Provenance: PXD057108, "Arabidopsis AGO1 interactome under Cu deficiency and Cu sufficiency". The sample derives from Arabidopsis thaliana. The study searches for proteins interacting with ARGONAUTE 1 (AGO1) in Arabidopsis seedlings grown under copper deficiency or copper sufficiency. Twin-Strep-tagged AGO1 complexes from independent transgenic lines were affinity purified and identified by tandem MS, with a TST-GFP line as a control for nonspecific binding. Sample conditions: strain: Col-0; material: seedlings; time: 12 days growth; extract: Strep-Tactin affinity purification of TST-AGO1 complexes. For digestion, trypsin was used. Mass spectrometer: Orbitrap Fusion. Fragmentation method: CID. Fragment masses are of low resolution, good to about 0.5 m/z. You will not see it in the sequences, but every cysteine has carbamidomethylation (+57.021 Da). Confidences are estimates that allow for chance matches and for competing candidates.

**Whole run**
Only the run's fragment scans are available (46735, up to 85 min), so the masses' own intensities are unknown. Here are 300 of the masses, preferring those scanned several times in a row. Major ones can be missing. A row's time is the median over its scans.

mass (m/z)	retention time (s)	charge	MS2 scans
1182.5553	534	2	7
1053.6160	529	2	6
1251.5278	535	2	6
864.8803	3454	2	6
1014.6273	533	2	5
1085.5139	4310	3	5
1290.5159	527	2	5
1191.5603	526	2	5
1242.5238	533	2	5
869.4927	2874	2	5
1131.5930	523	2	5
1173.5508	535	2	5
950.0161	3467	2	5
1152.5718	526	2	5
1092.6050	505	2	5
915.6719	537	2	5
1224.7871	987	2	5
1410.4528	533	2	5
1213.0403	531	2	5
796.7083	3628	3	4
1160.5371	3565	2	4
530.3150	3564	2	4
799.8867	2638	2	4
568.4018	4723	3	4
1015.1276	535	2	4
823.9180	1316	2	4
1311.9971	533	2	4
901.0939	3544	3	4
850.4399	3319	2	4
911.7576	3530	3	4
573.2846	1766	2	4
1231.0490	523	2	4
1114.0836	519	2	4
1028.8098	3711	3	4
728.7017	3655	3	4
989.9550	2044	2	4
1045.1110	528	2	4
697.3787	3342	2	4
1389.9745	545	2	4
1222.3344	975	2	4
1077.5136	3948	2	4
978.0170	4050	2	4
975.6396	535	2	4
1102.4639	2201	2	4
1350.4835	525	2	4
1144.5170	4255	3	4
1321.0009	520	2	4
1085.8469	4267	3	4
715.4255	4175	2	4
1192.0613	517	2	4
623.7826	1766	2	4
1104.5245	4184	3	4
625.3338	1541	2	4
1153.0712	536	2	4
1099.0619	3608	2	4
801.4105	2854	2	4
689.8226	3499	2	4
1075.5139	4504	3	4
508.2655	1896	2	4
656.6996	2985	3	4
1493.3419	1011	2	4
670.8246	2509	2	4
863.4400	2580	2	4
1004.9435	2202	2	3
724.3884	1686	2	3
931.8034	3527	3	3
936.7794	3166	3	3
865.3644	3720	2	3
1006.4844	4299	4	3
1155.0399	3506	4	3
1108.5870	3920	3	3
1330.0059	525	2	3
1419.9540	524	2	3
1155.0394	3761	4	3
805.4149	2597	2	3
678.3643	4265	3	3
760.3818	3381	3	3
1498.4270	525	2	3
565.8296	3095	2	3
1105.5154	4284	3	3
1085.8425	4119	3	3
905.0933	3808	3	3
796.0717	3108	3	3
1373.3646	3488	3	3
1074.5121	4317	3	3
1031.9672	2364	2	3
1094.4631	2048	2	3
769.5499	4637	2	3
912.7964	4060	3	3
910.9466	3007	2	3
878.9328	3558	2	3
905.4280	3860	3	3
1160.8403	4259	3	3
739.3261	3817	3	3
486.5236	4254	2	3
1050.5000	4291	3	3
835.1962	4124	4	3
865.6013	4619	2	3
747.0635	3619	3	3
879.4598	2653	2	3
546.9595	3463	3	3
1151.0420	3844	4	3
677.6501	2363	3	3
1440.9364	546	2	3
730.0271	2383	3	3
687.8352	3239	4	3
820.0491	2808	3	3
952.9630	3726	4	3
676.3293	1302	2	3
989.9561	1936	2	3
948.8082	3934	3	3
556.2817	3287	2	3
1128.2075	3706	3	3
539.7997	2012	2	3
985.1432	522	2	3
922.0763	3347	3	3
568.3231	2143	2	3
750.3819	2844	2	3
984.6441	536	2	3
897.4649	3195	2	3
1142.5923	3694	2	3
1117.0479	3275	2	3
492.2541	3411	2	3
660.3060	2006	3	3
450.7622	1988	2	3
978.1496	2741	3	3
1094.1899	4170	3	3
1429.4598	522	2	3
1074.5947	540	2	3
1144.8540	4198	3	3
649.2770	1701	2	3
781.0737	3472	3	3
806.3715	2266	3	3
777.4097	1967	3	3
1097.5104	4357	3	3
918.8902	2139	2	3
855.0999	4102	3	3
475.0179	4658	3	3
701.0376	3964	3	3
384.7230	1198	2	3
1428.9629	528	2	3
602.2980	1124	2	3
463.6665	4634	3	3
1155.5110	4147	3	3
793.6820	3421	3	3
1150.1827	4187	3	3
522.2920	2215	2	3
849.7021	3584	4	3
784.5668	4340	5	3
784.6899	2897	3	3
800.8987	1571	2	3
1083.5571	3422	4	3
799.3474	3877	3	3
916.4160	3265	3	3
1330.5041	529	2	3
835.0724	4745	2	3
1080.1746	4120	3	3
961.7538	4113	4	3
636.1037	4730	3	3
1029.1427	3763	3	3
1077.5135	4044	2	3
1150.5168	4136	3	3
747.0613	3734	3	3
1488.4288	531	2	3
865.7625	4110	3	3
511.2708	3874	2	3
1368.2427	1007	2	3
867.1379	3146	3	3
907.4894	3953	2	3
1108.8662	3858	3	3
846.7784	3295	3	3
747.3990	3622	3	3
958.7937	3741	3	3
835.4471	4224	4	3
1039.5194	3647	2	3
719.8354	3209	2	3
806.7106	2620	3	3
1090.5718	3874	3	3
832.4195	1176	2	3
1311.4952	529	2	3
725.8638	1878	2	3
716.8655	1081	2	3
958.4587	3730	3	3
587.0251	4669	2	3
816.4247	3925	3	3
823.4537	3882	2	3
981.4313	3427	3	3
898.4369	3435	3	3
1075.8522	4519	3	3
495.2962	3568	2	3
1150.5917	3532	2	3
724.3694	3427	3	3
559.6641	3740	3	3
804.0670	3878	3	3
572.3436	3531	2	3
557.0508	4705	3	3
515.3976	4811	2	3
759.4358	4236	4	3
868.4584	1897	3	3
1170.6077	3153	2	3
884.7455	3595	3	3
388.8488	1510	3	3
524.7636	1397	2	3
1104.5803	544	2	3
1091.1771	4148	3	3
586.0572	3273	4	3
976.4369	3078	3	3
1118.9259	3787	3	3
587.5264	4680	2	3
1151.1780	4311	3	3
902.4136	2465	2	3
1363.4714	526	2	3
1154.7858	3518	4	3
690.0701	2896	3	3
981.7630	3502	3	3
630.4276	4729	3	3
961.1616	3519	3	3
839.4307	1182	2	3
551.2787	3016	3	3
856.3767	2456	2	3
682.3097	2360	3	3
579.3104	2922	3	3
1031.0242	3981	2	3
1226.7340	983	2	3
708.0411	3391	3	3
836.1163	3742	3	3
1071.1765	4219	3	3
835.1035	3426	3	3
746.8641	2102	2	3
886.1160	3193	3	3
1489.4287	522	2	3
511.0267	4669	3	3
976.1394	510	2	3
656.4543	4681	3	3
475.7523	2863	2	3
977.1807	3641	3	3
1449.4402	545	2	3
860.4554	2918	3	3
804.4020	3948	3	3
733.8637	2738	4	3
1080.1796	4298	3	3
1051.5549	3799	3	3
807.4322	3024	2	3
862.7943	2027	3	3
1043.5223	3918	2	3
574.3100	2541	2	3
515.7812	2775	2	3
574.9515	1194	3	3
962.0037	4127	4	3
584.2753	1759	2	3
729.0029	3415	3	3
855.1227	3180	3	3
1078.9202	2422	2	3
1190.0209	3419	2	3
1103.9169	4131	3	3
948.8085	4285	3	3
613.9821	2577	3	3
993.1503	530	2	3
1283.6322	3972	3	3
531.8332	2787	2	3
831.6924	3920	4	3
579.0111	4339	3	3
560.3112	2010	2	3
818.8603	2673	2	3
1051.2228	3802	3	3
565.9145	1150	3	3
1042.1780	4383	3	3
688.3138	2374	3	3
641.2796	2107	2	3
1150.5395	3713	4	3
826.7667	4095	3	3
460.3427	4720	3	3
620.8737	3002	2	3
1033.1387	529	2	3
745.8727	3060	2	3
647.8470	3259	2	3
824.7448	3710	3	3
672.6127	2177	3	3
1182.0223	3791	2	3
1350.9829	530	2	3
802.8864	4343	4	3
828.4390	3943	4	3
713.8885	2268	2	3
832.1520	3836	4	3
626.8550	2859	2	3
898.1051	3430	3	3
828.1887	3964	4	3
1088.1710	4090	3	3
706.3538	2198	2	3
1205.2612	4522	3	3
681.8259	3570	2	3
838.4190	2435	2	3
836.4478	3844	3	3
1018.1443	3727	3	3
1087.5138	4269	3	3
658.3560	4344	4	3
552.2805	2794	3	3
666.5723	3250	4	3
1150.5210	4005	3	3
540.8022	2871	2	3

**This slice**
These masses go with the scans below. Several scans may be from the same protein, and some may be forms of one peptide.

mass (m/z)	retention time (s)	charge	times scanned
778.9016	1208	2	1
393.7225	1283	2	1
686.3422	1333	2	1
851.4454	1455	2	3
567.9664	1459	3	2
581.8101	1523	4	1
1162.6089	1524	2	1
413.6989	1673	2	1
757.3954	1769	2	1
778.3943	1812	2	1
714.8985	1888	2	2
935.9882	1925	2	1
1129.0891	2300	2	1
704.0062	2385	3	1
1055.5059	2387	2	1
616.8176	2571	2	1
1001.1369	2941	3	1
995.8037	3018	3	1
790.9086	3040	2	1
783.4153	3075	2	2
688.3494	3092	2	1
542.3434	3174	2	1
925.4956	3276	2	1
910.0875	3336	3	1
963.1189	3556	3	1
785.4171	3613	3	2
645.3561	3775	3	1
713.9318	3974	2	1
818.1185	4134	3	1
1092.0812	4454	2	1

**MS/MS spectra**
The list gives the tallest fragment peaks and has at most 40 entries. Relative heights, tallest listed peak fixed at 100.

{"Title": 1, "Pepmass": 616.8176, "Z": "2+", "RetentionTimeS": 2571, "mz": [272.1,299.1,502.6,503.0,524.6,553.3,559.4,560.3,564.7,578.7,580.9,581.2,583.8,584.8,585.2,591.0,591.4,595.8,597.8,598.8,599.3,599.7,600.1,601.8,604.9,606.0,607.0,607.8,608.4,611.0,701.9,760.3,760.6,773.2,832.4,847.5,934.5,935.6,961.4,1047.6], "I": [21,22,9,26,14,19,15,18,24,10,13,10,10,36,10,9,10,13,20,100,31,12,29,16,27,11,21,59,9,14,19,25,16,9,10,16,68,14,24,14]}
Assignments:
272.1  y2 +PR
760.3  y6
847.5  y7 +S
934.5  y8 +S
1047.6  y9 +I
524.6  y9++
299.1  b3 +NAI
961.4  b9
553.3  b6-NH3
607.8  precursor-H2O++
935.6  y8 isotope
Sequence: NAISSPYIDPR (confidence 0.99)
Protein: Cellulose synthase (AT9943_LOCUS17311, A0A7G2F7Q9)

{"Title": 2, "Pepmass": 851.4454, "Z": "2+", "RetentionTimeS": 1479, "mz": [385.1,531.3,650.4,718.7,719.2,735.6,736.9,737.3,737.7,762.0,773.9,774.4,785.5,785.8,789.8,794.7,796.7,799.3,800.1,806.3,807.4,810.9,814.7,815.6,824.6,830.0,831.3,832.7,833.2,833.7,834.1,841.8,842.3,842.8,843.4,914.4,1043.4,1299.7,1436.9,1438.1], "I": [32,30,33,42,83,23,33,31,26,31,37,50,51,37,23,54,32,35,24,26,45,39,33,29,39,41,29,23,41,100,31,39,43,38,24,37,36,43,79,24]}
Assignments:
785.5  y6
914.4  y7 +E
1043.4  y8 +E
1299.7  y10 +KQ
650.4  y10++
1436.9  y11 +H
719.2  y11++
531.3  b4
385.1  b3-H2O
842.3  precursor-H2O++
Sequence: HQHKQEEQQQLLR (confidence 0.99)
Protein: Protein ESSENTIAL FOR POTEXVIRUS ACCUMULATION 1 (EXA1, Q9FMM3)

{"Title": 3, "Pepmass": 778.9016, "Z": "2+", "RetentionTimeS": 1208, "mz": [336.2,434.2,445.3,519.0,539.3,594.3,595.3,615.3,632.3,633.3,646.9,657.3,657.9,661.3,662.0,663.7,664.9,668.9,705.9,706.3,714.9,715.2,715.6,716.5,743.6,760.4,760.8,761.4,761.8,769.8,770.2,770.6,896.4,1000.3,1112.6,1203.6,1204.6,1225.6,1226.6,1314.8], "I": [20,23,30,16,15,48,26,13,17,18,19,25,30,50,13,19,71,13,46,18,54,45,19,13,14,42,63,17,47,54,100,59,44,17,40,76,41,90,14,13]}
Assignments:
445.3  y4
661.3  y6 +SE
1203.6  y12
714.9  y14++ +PQ
595.3  b6
896.4  b9 +ADD
1112.6  b11 +SE
1225.6  b12 +I
657.3  y13-H2O++
336.2  b3-H2O
434.2  b4-NH3
705.9  b14++ or y14-H2O++
770.2  precursor-H2O++
1204.6  y12 isotope
1226.6  b12 isotope
Sequence: KPQPGSADDSEIKGK (confidence 0.99)
Protein: Protein ESSENTIAL FOR POTEXVIRUS ACCUMULATION 1 (EXA1, Q9FMM3)

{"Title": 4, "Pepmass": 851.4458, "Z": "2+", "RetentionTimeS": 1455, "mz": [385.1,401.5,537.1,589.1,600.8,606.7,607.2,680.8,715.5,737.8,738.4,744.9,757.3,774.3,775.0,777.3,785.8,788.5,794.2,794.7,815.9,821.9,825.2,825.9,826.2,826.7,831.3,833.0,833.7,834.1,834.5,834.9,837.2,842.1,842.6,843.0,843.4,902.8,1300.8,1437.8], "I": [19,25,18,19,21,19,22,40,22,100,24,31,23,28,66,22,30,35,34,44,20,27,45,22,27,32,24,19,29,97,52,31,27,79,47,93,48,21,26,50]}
Assignments:
401.5  y3 +LLR
785.8  y6 +QQQ
788.5  b6
774.3  y12-H2O++
842.1  precursor-H2O++
Sequence: HQHKQEEQQQLLR (confidence 0.90)
Protein: Protein ESSENTIAL FOR POTEXVIRUS ACCUMULATION 1 (EXA1, Q9FMM3)

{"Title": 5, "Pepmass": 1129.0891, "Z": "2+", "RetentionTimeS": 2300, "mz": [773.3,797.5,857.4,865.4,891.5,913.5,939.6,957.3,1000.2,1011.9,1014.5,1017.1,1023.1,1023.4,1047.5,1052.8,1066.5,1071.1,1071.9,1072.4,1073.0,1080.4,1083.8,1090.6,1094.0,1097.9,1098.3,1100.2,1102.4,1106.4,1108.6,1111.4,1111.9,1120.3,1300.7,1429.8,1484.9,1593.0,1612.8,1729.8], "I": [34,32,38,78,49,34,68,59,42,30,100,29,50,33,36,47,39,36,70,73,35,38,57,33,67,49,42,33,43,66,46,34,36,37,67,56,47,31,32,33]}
Assignments:
773.3  y6
1300.7  y11
1429.8  y12 +E
1593.0  y13 +Y
1729.8  y14 +H
865.4  y14++
1023.1  y17++ +GEE
1072.4  y18++ +V
957.3  b8
1612.8  b14
1120.3  precursor-H2O++
Sequence: IVGEEHYETAQQVKQTLQR (confidence 0.99)
Protein: ATP synthase subunit beta, chloroplastic (atpB, P19366)

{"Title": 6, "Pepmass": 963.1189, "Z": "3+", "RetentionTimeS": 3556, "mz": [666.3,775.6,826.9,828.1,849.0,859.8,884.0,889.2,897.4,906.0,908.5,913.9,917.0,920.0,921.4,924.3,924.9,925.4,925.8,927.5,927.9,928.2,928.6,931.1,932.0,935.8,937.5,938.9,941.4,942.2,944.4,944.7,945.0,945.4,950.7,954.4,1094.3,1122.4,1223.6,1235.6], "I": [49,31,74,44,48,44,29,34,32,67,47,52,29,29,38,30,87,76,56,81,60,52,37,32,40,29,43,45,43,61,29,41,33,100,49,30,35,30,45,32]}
Assignments:
666.3  y6
908.5  y8 +EI
1094.3  y10 +GE
1223.6  y11 +E
826.9  y15++
884.0  y16++ +N
906.0  y24+++
921.4  b8
1235.6  b11 +EAN
897.4  b16++
917.0  b17-H2O++
Sequence: DGKKETFDEANPFANEGEEIASVAYR (confidence 0.90)
Protein: Eukaryotic translation initiation factor 3 subunit D (TIF3D1, P56820)

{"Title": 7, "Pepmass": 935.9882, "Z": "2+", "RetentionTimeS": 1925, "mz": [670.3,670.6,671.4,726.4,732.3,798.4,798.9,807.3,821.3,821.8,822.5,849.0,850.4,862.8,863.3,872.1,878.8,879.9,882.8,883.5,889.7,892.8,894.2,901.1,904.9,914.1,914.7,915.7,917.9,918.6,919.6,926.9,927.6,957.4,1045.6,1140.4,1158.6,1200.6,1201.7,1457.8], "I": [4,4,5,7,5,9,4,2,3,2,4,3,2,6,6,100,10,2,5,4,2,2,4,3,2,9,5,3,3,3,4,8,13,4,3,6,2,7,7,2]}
Assignments:
957.4  y8
1158.6  y10 +SN
1457.8  y13 +PTT
914.1  b8
798.4  b14++
926.9  precursor-H2O++
Sequence: [Acetyl]-RTNPTTSNPEVSIREK (confidence 0.90)
Protein: ATP synthase subunit beta, chloroplastic (atpB, P19366)

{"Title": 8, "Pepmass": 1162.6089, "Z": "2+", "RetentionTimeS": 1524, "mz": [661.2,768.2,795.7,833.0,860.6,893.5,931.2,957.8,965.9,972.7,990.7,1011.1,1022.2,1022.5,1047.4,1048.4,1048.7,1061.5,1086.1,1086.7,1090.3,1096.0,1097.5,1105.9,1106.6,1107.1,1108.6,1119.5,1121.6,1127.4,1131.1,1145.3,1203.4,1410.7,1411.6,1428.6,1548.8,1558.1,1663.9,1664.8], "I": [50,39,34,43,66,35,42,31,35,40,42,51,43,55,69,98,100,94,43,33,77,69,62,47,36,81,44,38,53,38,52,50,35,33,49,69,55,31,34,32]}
Compared with scan 3, the neutral mass is about 767.41 Da heavier. Shared peaks include that scan's y6 and y12. Shifted by that mass: that scan's b9 to 1663.9 (b16 here).
Assignments:
661.2  y6
1106.6  y11
1203.4  y12 +P
1428.6  y14 +PQ
893.5  y17++ +TKK
1022.2  y19++ +QE
1127.4  y21++ +PL
768.2  b7
1121.6  b10 +KPQ
1548.8  b15
1663.9  b16 +D
1664.8  b16 isotope
Sequence: APLQETKKPQPGSADDSEIKGK (confidence 0.99)
Protein: Protein ESSENTIAL FOR POTEXVIRUS ACCUMULATION 1 (EXA1, Q9FMM3)

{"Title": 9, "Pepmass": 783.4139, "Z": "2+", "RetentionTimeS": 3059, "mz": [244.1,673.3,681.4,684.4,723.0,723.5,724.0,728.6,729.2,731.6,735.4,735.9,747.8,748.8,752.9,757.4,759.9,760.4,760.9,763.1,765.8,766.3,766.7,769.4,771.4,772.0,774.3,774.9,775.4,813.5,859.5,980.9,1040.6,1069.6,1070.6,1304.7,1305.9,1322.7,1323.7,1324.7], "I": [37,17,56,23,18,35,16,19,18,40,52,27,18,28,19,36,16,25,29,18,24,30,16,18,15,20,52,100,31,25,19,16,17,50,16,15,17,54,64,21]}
Assignments:
244.1  y2 +PK
684.4  y6
769.4  b8
1322.7  b13
1304.7  b13-H2O
774.3  precursor-H2O++
Sequence: EGLGGLELLHTSDPK (confidence 0.60); none of these (confidence 0.40)
Protein: hypothetical protein (AXX17_At5g56720, A0A178UDG0), if the peptide is right

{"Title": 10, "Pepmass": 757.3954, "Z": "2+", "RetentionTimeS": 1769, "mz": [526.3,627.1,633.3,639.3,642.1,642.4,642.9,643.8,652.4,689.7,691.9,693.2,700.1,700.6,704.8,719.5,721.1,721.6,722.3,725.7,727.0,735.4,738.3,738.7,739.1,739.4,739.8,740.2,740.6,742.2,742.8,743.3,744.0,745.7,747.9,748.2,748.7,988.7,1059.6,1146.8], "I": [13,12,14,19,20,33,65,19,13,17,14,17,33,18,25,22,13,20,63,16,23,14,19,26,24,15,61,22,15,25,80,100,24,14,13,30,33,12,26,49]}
Assignments:
988.7  y8
1059.6  y9 +A
1146.8  y10 +S
642.4  y11++ +H
691.9  y12++ +V
526.3  b5
639.3  b6 +L
748.7  precursor-H2O++
Sequence: MVHSALDTENKIR (confidence 0.99)
Protein: hypothetical protein (AXX17_At5g56720, A0A178UDG0)

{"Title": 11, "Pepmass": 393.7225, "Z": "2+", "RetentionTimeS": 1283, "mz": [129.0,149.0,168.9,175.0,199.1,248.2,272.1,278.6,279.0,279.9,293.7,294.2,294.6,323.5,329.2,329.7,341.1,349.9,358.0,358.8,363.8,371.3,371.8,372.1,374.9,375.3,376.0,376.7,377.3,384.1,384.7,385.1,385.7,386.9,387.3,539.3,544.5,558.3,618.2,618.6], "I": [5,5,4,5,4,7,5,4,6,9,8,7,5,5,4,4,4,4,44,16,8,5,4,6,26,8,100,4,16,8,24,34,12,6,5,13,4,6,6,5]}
Assignments:
248.2  y2 +TK
377.3  y3 +E
358.0  y6++ +PLQ
539.3  b5
385.1  precursor-H2O++
Sequence: APLQETK (confidence 0.85); none of these (confidence 0.15)
Protein: Protein ESSENTIAL FOR POTEXVIRUS ACCUMULATION 1 (EXA1, Q9FMM3)

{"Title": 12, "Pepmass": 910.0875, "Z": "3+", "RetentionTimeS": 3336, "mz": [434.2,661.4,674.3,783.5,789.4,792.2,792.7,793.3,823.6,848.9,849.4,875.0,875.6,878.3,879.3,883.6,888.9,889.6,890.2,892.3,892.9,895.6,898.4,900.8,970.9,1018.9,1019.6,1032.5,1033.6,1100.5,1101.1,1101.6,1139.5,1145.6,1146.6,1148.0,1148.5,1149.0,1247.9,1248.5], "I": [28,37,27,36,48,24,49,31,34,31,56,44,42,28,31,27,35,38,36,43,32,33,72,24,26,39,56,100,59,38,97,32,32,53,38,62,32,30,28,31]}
Assignments:
434.2  y4
661.4  y6 +NL
789.4  y7 +Q
1032.5  y9 +NE
1145.6  y10 +I
823.6  y15++
888.9  y16++ +M
1018.9  y18++ +ME
1100.5  y19++ +Y
792.7  b14++
848.9  b15++ +I
970.9  b17++ +NE
1148.0  b20++ +QNL
1248.5  b22++ +AE
674.3  b6-H2O
1033.6  y9 isotope
1146.6  y10 isotope
Sequence: EGNDLYMEMKESGVINEQNLAESK (confidence 0.45); EGNDLYMEMKESGVINEQNIAESK (confidence 0.45)
The sequence fits with Ile and with Leu.
Protein: ATP synthase subunit beta, chloroplastic (atpB, P19366)

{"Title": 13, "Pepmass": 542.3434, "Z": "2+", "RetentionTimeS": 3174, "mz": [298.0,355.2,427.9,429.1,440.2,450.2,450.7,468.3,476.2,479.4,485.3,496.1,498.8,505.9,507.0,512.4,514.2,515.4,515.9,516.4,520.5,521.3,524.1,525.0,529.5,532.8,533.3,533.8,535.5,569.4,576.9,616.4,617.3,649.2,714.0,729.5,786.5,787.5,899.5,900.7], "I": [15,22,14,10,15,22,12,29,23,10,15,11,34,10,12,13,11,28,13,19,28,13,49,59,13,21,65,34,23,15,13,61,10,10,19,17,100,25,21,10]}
Assignments:
515.4  y5
616.4  y6 +T
729.5  y7 +I
786.5  y8 +G
899.5  y9 +I
498.8  y10++ +P
298.0  b3 +SPI
355.2  b4 +G
468.3  b5 +I
569.4  b6 +T
440.2  a5 or y4-H2O
450.2  b5-H2O or y9++
533.3  precursor-H2O++
617.3  y6 isotope
787.5  y8 isotope
900.7  y9 isotope
Sequence: SPIGITGVVLK (confidence 0.99)
Protein: Peptidyl-prolyl cis-trans isomerase CYP21-4 (CYP21-4, Q9C835)

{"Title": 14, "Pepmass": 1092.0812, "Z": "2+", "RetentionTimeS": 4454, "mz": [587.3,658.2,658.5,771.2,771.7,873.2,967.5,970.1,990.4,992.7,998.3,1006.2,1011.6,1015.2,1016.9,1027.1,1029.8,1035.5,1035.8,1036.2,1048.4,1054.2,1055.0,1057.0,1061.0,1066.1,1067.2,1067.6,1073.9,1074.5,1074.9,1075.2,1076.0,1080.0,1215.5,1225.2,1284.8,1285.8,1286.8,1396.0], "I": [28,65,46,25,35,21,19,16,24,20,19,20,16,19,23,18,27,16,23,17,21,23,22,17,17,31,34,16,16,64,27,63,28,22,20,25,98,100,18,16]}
Assignments:
1284.8  y12
587.3  b5
658.2  b6 +A
771.7  b7 +L
1067.6  b10 +QPA
Sequence: [Acetyl]-SCLALALQPANGSDILLQTR (confidence 0.90)
Protein: hypothetical protein (AXX17_At5g56720, A0A178UDG0)

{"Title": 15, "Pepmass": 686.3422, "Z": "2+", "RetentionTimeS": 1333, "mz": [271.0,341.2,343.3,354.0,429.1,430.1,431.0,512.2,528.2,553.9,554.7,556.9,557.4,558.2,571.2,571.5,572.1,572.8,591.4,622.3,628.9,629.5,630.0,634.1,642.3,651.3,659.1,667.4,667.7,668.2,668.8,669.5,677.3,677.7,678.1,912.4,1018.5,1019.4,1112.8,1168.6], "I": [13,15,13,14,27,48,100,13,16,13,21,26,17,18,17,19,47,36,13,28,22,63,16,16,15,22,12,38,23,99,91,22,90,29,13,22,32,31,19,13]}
Assignments:
591.4  y5
1018.5  y10
622.3  y12++ +PQ
556.9  b11++
354.0  b3 or y6++
677.3  precursor-H2O++
Sequence: KPQPGSADDSEIK (confidence 0.90)
Protein: Protein ESSENTIAL FOR POTEXVIRUS ACCUMULATION 1 (EXA1, Q9FMM3)

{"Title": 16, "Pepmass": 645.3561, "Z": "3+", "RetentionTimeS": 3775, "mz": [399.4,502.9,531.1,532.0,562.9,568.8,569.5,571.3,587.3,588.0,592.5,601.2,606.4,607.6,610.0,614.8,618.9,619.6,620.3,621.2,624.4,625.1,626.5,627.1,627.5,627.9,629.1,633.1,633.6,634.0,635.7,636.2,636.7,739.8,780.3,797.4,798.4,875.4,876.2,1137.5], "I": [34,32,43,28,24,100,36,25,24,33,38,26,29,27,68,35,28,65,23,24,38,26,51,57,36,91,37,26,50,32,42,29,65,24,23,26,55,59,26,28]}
Assignments:
587.3  y6
797.4  y8 +PL
399.4  y8++
568.8  y11++ +PEI
798.4  b6
1137.5  b9 +PEI
780.3  b6-H2O or y8-NH3
Sequence: ELKWQIPEIPLNGSPGR (confidence 0.90)
Protein: hypothetical protein (AXX17_At5g56720, A0A178UDG0)

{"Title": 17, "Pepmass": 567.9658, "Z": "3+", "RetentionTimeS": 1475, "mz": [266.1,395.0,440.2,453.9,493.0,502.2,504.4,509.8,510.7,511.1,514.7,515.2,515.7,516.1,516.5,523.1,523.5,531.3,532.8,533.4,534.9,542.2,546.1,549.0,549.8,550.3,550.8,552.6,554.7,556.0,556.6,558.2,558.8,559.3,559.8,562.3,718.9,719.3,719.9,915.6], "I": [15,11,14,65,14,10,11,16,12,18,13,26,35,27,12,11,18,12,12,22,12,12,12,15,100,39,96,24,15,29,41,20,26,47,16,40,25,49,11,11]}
Assignments:
719.3  y11++
266.1  b2 +HQ
531.3  b4 +HK
395.0  b6++ +QE
523.5  b8++ +EQ
562.3  precursor-H2O+++
Sequence: HQHKQEEQQQLLR (confidence 0.90)
Protein: Protein ESSENTIAL FOR POTEXVIRUS ACCUMULATION 1 (EXA1, Q9FMM3)

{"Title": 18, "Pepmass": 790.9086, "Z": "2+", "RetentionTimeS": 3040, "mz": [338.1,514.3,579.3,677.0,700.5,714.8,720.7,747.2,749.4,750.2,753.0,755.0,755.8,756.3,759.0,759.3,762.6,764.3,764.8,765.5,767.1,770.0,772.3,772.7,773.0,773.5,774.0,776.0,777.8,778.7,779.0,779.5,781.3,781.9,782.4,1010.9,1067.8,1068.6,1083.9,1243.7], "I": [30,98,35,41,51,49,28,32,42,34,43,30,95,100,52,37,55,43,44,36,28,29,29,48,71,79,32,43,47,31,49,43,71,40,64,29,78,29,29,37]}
Assignments:
579.3  y5
1243.7  y11
338.1  b3 +SHL
781.9  precursor-H2O++
Sequence: SHLHDLLADDVFAK (confidence 0.90)
Protein: Protein ESSENTIAL FOR POTEXVIRUS ACCUMULATION 1 (EXA1, Q9FMM3)

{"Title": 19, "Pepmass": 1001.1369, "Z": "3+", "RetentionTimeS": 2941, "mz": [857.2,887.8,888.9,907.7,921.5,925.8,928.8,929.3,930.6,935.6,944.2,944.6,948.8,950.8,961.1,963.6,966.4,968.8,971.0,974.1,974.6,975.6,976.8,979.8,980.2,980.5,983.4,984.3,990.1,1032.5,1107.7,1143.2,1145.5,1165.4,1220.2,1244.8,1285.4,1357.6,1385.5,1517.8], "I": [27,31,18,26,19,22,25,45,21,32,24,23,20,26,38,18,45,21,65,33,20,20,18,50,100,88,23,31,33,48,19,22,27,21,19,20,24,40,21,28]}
Assignments:
1032.5  y9
1145.5  y10 +I
1244.8  y11 +V
1517.8  y14 +ESG
1165.4  y20++
929.3  b16++
944.6  y17-H2O++
Sequence: TREGNDLYM[Oxidation]EMKESGVINEQNLAESK (confidence 0.25); TREGNDLYM[Oxidation]EMKESGVINEQNIAESK (confidence 0.25); TREGNDLYMEM[Oxidation]KESGVINEQNLAESK (confidence 0.05); none of these (confidence 0.45)
Protein: ATP synthase subunit beta, chloroplastic (atpB, P19366), if the peptide is right

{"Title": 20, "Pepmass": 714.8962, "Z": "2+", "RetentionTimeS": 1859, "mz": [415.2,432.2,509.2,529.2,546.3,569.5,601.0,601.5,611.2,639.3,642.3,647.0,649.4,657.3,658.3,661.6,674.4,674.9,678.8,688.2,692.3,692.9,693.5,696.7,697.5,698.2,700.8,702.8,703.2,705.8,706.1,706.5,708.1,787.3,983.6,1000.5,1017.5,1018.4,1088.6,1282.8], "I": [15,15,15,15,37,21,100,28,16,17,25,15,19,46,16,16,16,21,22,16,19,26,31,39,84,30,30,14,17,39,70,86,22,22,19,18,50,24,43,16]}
Assignments:
432.2  y4
546.3  y5 +N
674.4  y6 +K
787.3  y7 +L
1017.5  y9 +TE
1088.6  y10 +A
601.5  y11++ +L
642.3  b7
415.2  y4-NH3
529.2  y5-NH3
1000.5  y9-NH3
1282.8  b13 or y12-H2O
706.1  precursor-H2O++
1018.4  y9 isotope
Sequence: GAVLATELKNNGNK (confidence 0.99)
Protein: Eukaryotic translation initiation factor 3 subunit D (TIF3D1, P56820)

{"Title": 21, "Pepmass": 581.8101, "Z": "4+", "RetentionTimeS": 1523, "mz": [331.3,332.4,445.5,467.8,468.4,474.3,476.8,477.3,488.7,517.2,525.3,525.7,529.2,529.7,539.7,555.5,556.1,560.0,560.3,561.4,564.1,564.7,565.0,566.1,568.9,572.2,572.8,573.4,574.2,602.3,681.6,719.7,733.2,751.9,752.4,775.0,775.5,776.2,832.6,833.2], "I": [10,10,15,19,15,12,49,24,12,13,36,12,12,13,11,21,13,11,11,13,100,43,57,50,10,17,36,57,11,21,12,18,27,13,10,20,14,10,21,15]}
Assignments:
525.3  y10++
602.3  y12++ +PG
719.7  y20+++
561.4  b10++
775.0  b15++
832.6  b16++ +D
Sequence: APLQETKKPQPGSADDSEIKGK (confidence 0.99)
Protein: Protein ESSENTIAL FOR POTEXVIRUS ACCUMULATION 1 (EXA1, Q9FMM3)

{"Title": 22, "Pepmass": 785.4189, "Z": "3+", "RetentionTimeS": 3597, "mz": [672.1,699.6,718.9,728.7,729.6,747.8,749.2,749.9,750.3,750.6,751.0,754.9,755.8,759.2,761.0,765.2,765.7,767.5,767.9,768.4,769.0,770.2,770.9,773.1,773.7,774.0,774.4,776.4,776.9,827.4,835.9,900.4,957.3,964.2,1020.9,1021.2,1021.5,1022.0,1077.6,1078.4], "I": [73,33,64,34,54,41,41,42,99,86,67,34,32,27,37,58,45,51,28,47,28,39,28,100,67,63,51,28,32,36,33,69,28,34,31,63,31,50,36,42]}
Assignments:
699.6  y7
827.4  y8 +Q
770.9  y14++
835.9  y15++ +M
1077.6  y19++
964.2  b17++
1020.9  b18++ or y18++
Sequence: SLLEIQMEEQRVAQAEALAPK (confidence 0.99)
Protein: Protein ESSENTIAL FOR POTEXVIRUS ACCUMULATION 1 (EXA1, Q9FMM3)

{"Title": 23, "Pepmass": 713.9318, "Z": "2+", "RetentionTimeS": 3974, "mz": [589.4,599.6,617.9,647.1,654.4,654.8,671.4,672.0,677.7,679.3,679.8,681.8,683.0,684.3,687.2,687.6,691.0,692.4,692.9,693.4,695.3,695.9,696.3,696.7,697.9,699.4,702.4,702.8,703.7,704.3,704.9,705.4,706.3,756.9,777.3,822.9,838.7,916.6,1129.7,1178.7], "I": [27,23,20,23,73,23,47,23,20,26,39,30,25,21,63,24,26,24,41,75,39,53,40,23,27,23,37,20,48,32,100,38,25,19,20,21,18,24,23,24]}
Assignments:
702.4  y6
1129.7  y11
1178.7  b12
654.4  b13++ +E
704.9  precursor-H2O++
Sequence: SPIGITGVVLKLET (confidence 0.90)
Protein: Peptidyl-prolyl cis-trans isomerase CYP21-4 (CYP21-4, Q9C835)

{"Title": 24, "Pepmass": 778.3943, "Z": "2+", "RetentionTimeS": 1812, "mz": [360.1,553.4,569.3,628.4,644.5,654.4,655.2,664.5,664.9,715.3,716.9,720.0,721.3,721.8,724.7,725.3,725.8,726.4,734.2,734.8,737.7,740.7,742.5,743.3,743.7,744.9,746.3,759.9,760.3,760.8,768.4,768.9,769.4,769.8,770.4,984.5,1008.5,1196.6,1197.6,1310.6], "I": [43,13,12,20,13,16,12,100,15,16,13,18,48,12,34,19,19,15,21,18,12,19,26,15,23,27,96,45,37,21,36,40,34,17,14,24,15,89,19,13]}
Assignments:
628.4  y5
984.5  y8 +QID
1196.6  y10 +PD
360.1  b3 +M[Oxidation]VL
768.9  precursor-H2O++
1197.6  y10 isotope
Sequence: M[Oxidation]VLPDQIDDTHKK (confidence 0.90)
Protein: Protein ESSENTIAL FOR POTEXVIRUS ACCUMULATION 1 (EXA1, Q9FMM3)

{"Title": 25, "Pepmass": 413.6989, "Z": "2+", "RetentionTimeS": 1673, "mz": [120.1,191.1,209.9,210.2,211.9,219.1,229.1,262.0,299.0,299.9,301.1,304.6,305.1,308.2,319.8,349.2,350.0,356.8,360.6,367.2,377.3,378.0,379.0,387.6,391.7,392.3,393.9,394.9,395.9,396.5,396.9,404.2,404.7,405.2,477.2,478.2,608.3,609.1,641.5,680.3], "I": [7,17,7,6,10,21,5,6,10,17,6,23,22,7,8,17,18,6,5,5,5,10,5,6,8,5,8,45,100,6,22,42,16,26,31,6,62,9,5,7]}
Assignments:
262.0  y2 +SR
349.2  y3 +S
477.2  y4 +Q
608.3  y5 +M
304.6  y5++
219.1  b2 +FA
350.0  b3 +M
478.2  b4 +Q
191.1  a2
404.2  precursor-H2O++
609.1  y5 isotope
Sequence: FAMQSSR (confidence 0.98)
Protein: hypothetical protein (AXX17_At5g56720, A0A178UDG0)

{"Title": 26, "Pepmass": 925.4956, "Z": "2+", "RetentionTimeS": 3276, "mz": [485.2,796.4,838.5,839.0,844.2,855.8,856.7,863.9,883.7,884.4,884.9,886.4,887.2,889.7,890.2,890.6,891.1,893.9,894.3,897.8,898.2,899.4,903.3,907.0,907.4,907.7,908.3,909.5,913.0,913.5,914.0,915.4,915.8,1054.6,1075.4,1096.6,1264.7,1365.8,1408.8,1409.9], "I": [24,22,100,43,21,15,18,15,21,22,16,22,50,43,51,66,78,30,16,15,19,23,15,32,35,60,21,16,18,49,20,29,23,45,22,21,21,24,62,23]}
Assignments:
485.2  y4
886.4  y7 +WSQ
1054.6  y9 +PA
1264.7  y11 +PL
1408.8  y13 +SG
838.5  y16++ +PAV
796.4  b9
1365.8  b14
1409.9  y13 isotope
Sequence: SSPAVSGPLPAWSQPIQK (confidence 0.90)
Protein: Protein ESSENTIAL FOR POTEXVIRUS ACCUMULATION 1 (EXA1, Q9FMM3)

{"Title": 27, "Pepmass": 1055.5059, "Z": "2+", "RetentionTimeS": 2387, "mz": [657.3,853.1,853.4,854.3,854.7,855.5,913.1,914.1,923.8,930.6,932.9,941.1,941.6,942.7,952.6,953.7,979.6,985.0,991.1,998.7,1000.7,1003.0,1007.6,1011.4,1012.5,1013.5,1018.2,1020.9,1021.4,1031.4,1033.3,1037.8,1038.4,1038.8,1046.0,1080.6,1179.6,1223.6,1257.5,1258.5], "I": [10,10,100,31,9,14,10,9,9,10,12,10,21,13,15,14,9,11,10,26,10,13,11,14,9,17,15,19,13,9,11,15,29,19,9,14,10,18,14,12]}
Assignments:
853.4  y7
952.6  y8 +V
1080.6  y9 +Q
1179.6  y10 +V
1257.5  b11
1013.5  b9-NH3
657.3  y5 or b6-H2O
854.3  y7 isotope
1258.5  b11 isotope
Sequence: DMSQVNQQVQVPVSHEER (confidence 0.90)
Protein: Protein ESSENTIAL FOR POTEXVIRUS ACCUMULATION 1 (EXA1, Q9FMM3)

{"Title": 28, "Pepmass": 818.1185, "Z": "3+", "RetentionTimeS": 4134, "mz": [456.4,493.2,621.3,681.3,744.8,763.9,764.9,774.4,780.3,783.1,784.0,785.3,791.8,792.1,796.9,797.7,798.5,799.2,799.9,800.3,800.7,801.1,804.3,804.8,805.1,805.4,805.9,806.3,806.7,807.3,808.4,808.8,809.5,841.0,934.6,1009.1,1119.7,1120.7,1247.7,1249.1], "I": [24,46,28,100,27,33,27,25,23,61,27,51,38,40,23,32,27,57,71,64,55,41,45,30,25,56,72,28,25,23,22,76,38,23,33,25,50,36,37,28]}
Assignments: nothing assigned
Sequence: none found

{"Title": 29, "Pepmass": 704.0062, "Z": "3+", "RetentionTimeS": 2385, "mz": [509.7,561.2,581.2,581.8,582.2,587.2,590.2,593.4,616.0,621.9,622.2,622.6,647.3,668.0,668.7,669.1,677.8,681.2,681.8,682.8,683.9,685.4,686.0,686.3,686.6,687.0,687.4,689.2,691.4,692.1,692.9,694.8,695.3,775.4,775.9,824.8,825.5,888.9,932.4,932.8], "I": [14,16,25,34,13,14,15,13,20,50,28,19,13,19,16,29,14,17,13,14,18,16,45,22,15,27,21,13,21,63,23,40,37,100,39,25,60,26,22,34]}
Assignments:
775.4  y13++
824.8  y14++ +V
888.9  y15++ +Q
932.8  y16++ +S
561.2  b5
677.8  b12++
Sequence: DMSQVNQQVQVPVSHEER (confidence 0.90)
Protein: Protein ESSENTIAL FOR POTEXVIRUS ACCUMULATION 1 (EXA1, Q9FMM3)

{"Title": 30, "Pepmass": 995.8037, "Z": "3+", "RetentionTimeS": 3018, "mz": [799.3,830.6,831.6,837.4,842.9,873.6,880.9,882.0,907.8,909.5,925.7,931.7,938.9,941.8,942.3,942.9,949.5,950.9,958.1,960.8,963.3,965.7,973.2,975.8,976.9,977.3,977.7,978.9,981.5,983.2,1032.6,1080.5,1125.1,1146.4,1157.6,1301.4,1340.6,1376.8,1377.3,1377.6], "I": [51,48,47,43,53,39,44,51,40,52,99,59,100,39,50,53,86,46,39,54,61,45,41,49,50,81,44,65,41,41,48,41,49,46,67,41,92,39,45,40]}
Assignments:
1032.6  y9
1157.6  y20++
949.5  b8
1080.5  b9 +M
1340.6  b11 +EM
842.9  b14++ +KES
1376.8  b24++
Sequence: TREGNDLYMEMKESGVINEQNLAESK (confidence 0.45); TREGNDLYMEMKESGVINEQNIAESK (confidence 0.45)
The sequence fits with Ile and with Leu.
Protein: ATP synthase subunit beta, chloroplastic (atpB, P19366)

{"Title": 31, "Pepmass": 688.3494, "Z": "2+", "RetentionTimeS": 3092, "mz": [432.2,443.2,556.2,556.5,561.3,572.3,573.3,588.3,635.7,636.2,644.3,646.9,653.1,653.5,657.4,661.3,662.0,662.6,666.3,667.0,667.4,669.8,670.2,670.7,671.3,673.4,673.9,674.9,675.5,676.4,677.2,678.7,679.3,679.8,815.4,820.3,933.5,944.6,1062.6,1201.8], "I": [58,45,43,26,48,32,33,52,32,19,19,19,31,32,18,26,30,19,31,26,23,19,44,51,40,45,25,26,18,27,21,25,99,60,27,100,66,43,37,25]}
Assignments:
432.2  y3 +EQR
561.3  y4 +E
820.3  y6 +QM
933.5  y7 +I
1062.6  y8 +E
588.3  y9++ +L
443.2  b4
815.4  b7 +IQM
944.6  b8 +E
679.3  precursor-H2O++
Sequence: SLLEIQMEEQR (confidence 0.99)
Protein: Protein ESSENTIAL FOR POTEXVIRUS ACCUMULATION 1 (EXA1, Q9FMM3)

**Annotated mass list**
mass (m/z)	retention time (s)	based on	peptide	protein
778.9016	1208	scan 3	KPQPGSADDSEIKGK	EXA1
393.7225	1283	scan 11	APLQETK	EXA1
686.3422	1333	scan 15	KPQPGSADDSEIK	EXA1
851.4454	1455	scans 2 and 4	HQHKQEEQQQLLR	EXA1
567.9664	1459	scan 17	HQHKQEEQQQLLR	EXA1
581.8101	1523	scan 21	APLQETKKPQPGSADDSEIKGK	EXA1
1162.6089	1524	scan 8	APLQETKKPQPGSADDSEIKGK	EXA1
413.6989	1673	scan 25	FAMQSSR	hypothetical protein (A0A178UDG0)
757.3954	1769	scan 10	MVHSALDTENKIR	hypothetical protein (A0A178UDG0)
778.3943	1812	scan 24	M[Oxidation]VLPDQIDDTHKK	EXA1
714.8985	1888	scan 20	GAVLATELKNNGNK	TIF3D1
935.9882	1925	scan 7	[Acetyl]-RTNPTTSNPEVSIREK	atpB
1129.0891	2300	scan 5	IVGEEHYETAQQVKQTLQR	atpB
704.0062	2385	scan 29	DMSQVNQQVQVPVSHEER	EXA1
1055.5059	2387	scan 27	DMSQVNQQVQVPVSHEER	EXA1
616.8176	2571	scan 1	NAISSPYIDPR	Cellulose synthase (A0A7G2F7Q9)
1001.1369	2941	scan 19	TREGNDLYM[Oxidation]EMKESGVINEQNLAESK (only a guess)	atpB, if the peptide is right
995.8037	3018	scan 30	TREGNDLYMEMKESGVINEQNLAESK (I or L uncertain)	atpB
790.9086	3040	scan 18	SHLHDLLADDVFAK	EXA1
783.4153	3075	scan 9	EGLGGLELLHTSDPK (uncertain)	hypothetical protein (A0A178UDG0), if the peptide is right
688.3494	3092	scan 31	SLLEIQMEEQR	EXA1
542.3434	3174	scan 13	SPIGITGVVLK	CYP21-4
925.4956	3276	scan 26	SSPAVSGPLPAWSQPIQK	EXA1
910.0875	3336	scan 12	EGNDLYMEMKESGVINEQNLAESK (I or L uncertain)	atpB
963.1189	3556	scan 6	DGKKETFDEANPFANEGEEIASVAYR	TIF3D1
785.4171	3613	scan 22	SLLEIQMEEQRVAQAEALAPK	EXA1
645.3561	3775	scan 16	ELKWQIPEIPLNGSPGR	hypothetical protein (A0A178UDG0)
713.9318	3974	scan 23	SPIGITGVVLKLET	CYP21-4
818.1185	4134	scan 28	unknown	-
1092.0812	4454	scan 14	[Acetyl]-SCLALALQPANGSDILLQTR	hypothetical protein (A0A178UDG0)

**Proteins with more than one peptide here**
- Scans 2, 3, 4, 8, 11, 15, 17, 18, 21, 22, 24, 26, 27, 29 and 31: 11 peptides of Protein ESSENTIAL FOR POTEXVIRUS ACCUMULATION 1 (EXA1, Q9FMM3). These scans cover residues 765-782, 880-892, 934-951, 991-1003, 1126-1147, 1211-1231 and 1285-1298 of its 1714 residues.
- Scans 5, 7, 12 and 30: 4 peptides of ATP synthase subunit beta, chloroplastic (atpB, P19366). These scans cover residues 2-17, 206-231 and 379-397 of its 498 residues. Scan 19 may belong here too.
- Scans 6 and 20: 2 peptides of Eukaryotic translation initiation factor 3 subunit D (TIF3D1, P56820). These scans cover residues 355-380 and 437-450 of its 591 residues.
- Scans 10, 14, 16 and 25: 4 peptides of hypothetical protein (AXX17_At5g56720, A0A178UDG0). These scans cover residues 2-21, 195-207, 467-473 and 568-584 of its 646 residues. Scan 9 may belong here too.
- Scans 13 and 23: 2 peptides of Peptidyl-prolyl cis-trans isomerase CYP21-4 (CYP21-4, Q9C835). These scans cover residues 223-236 of its 236 residues.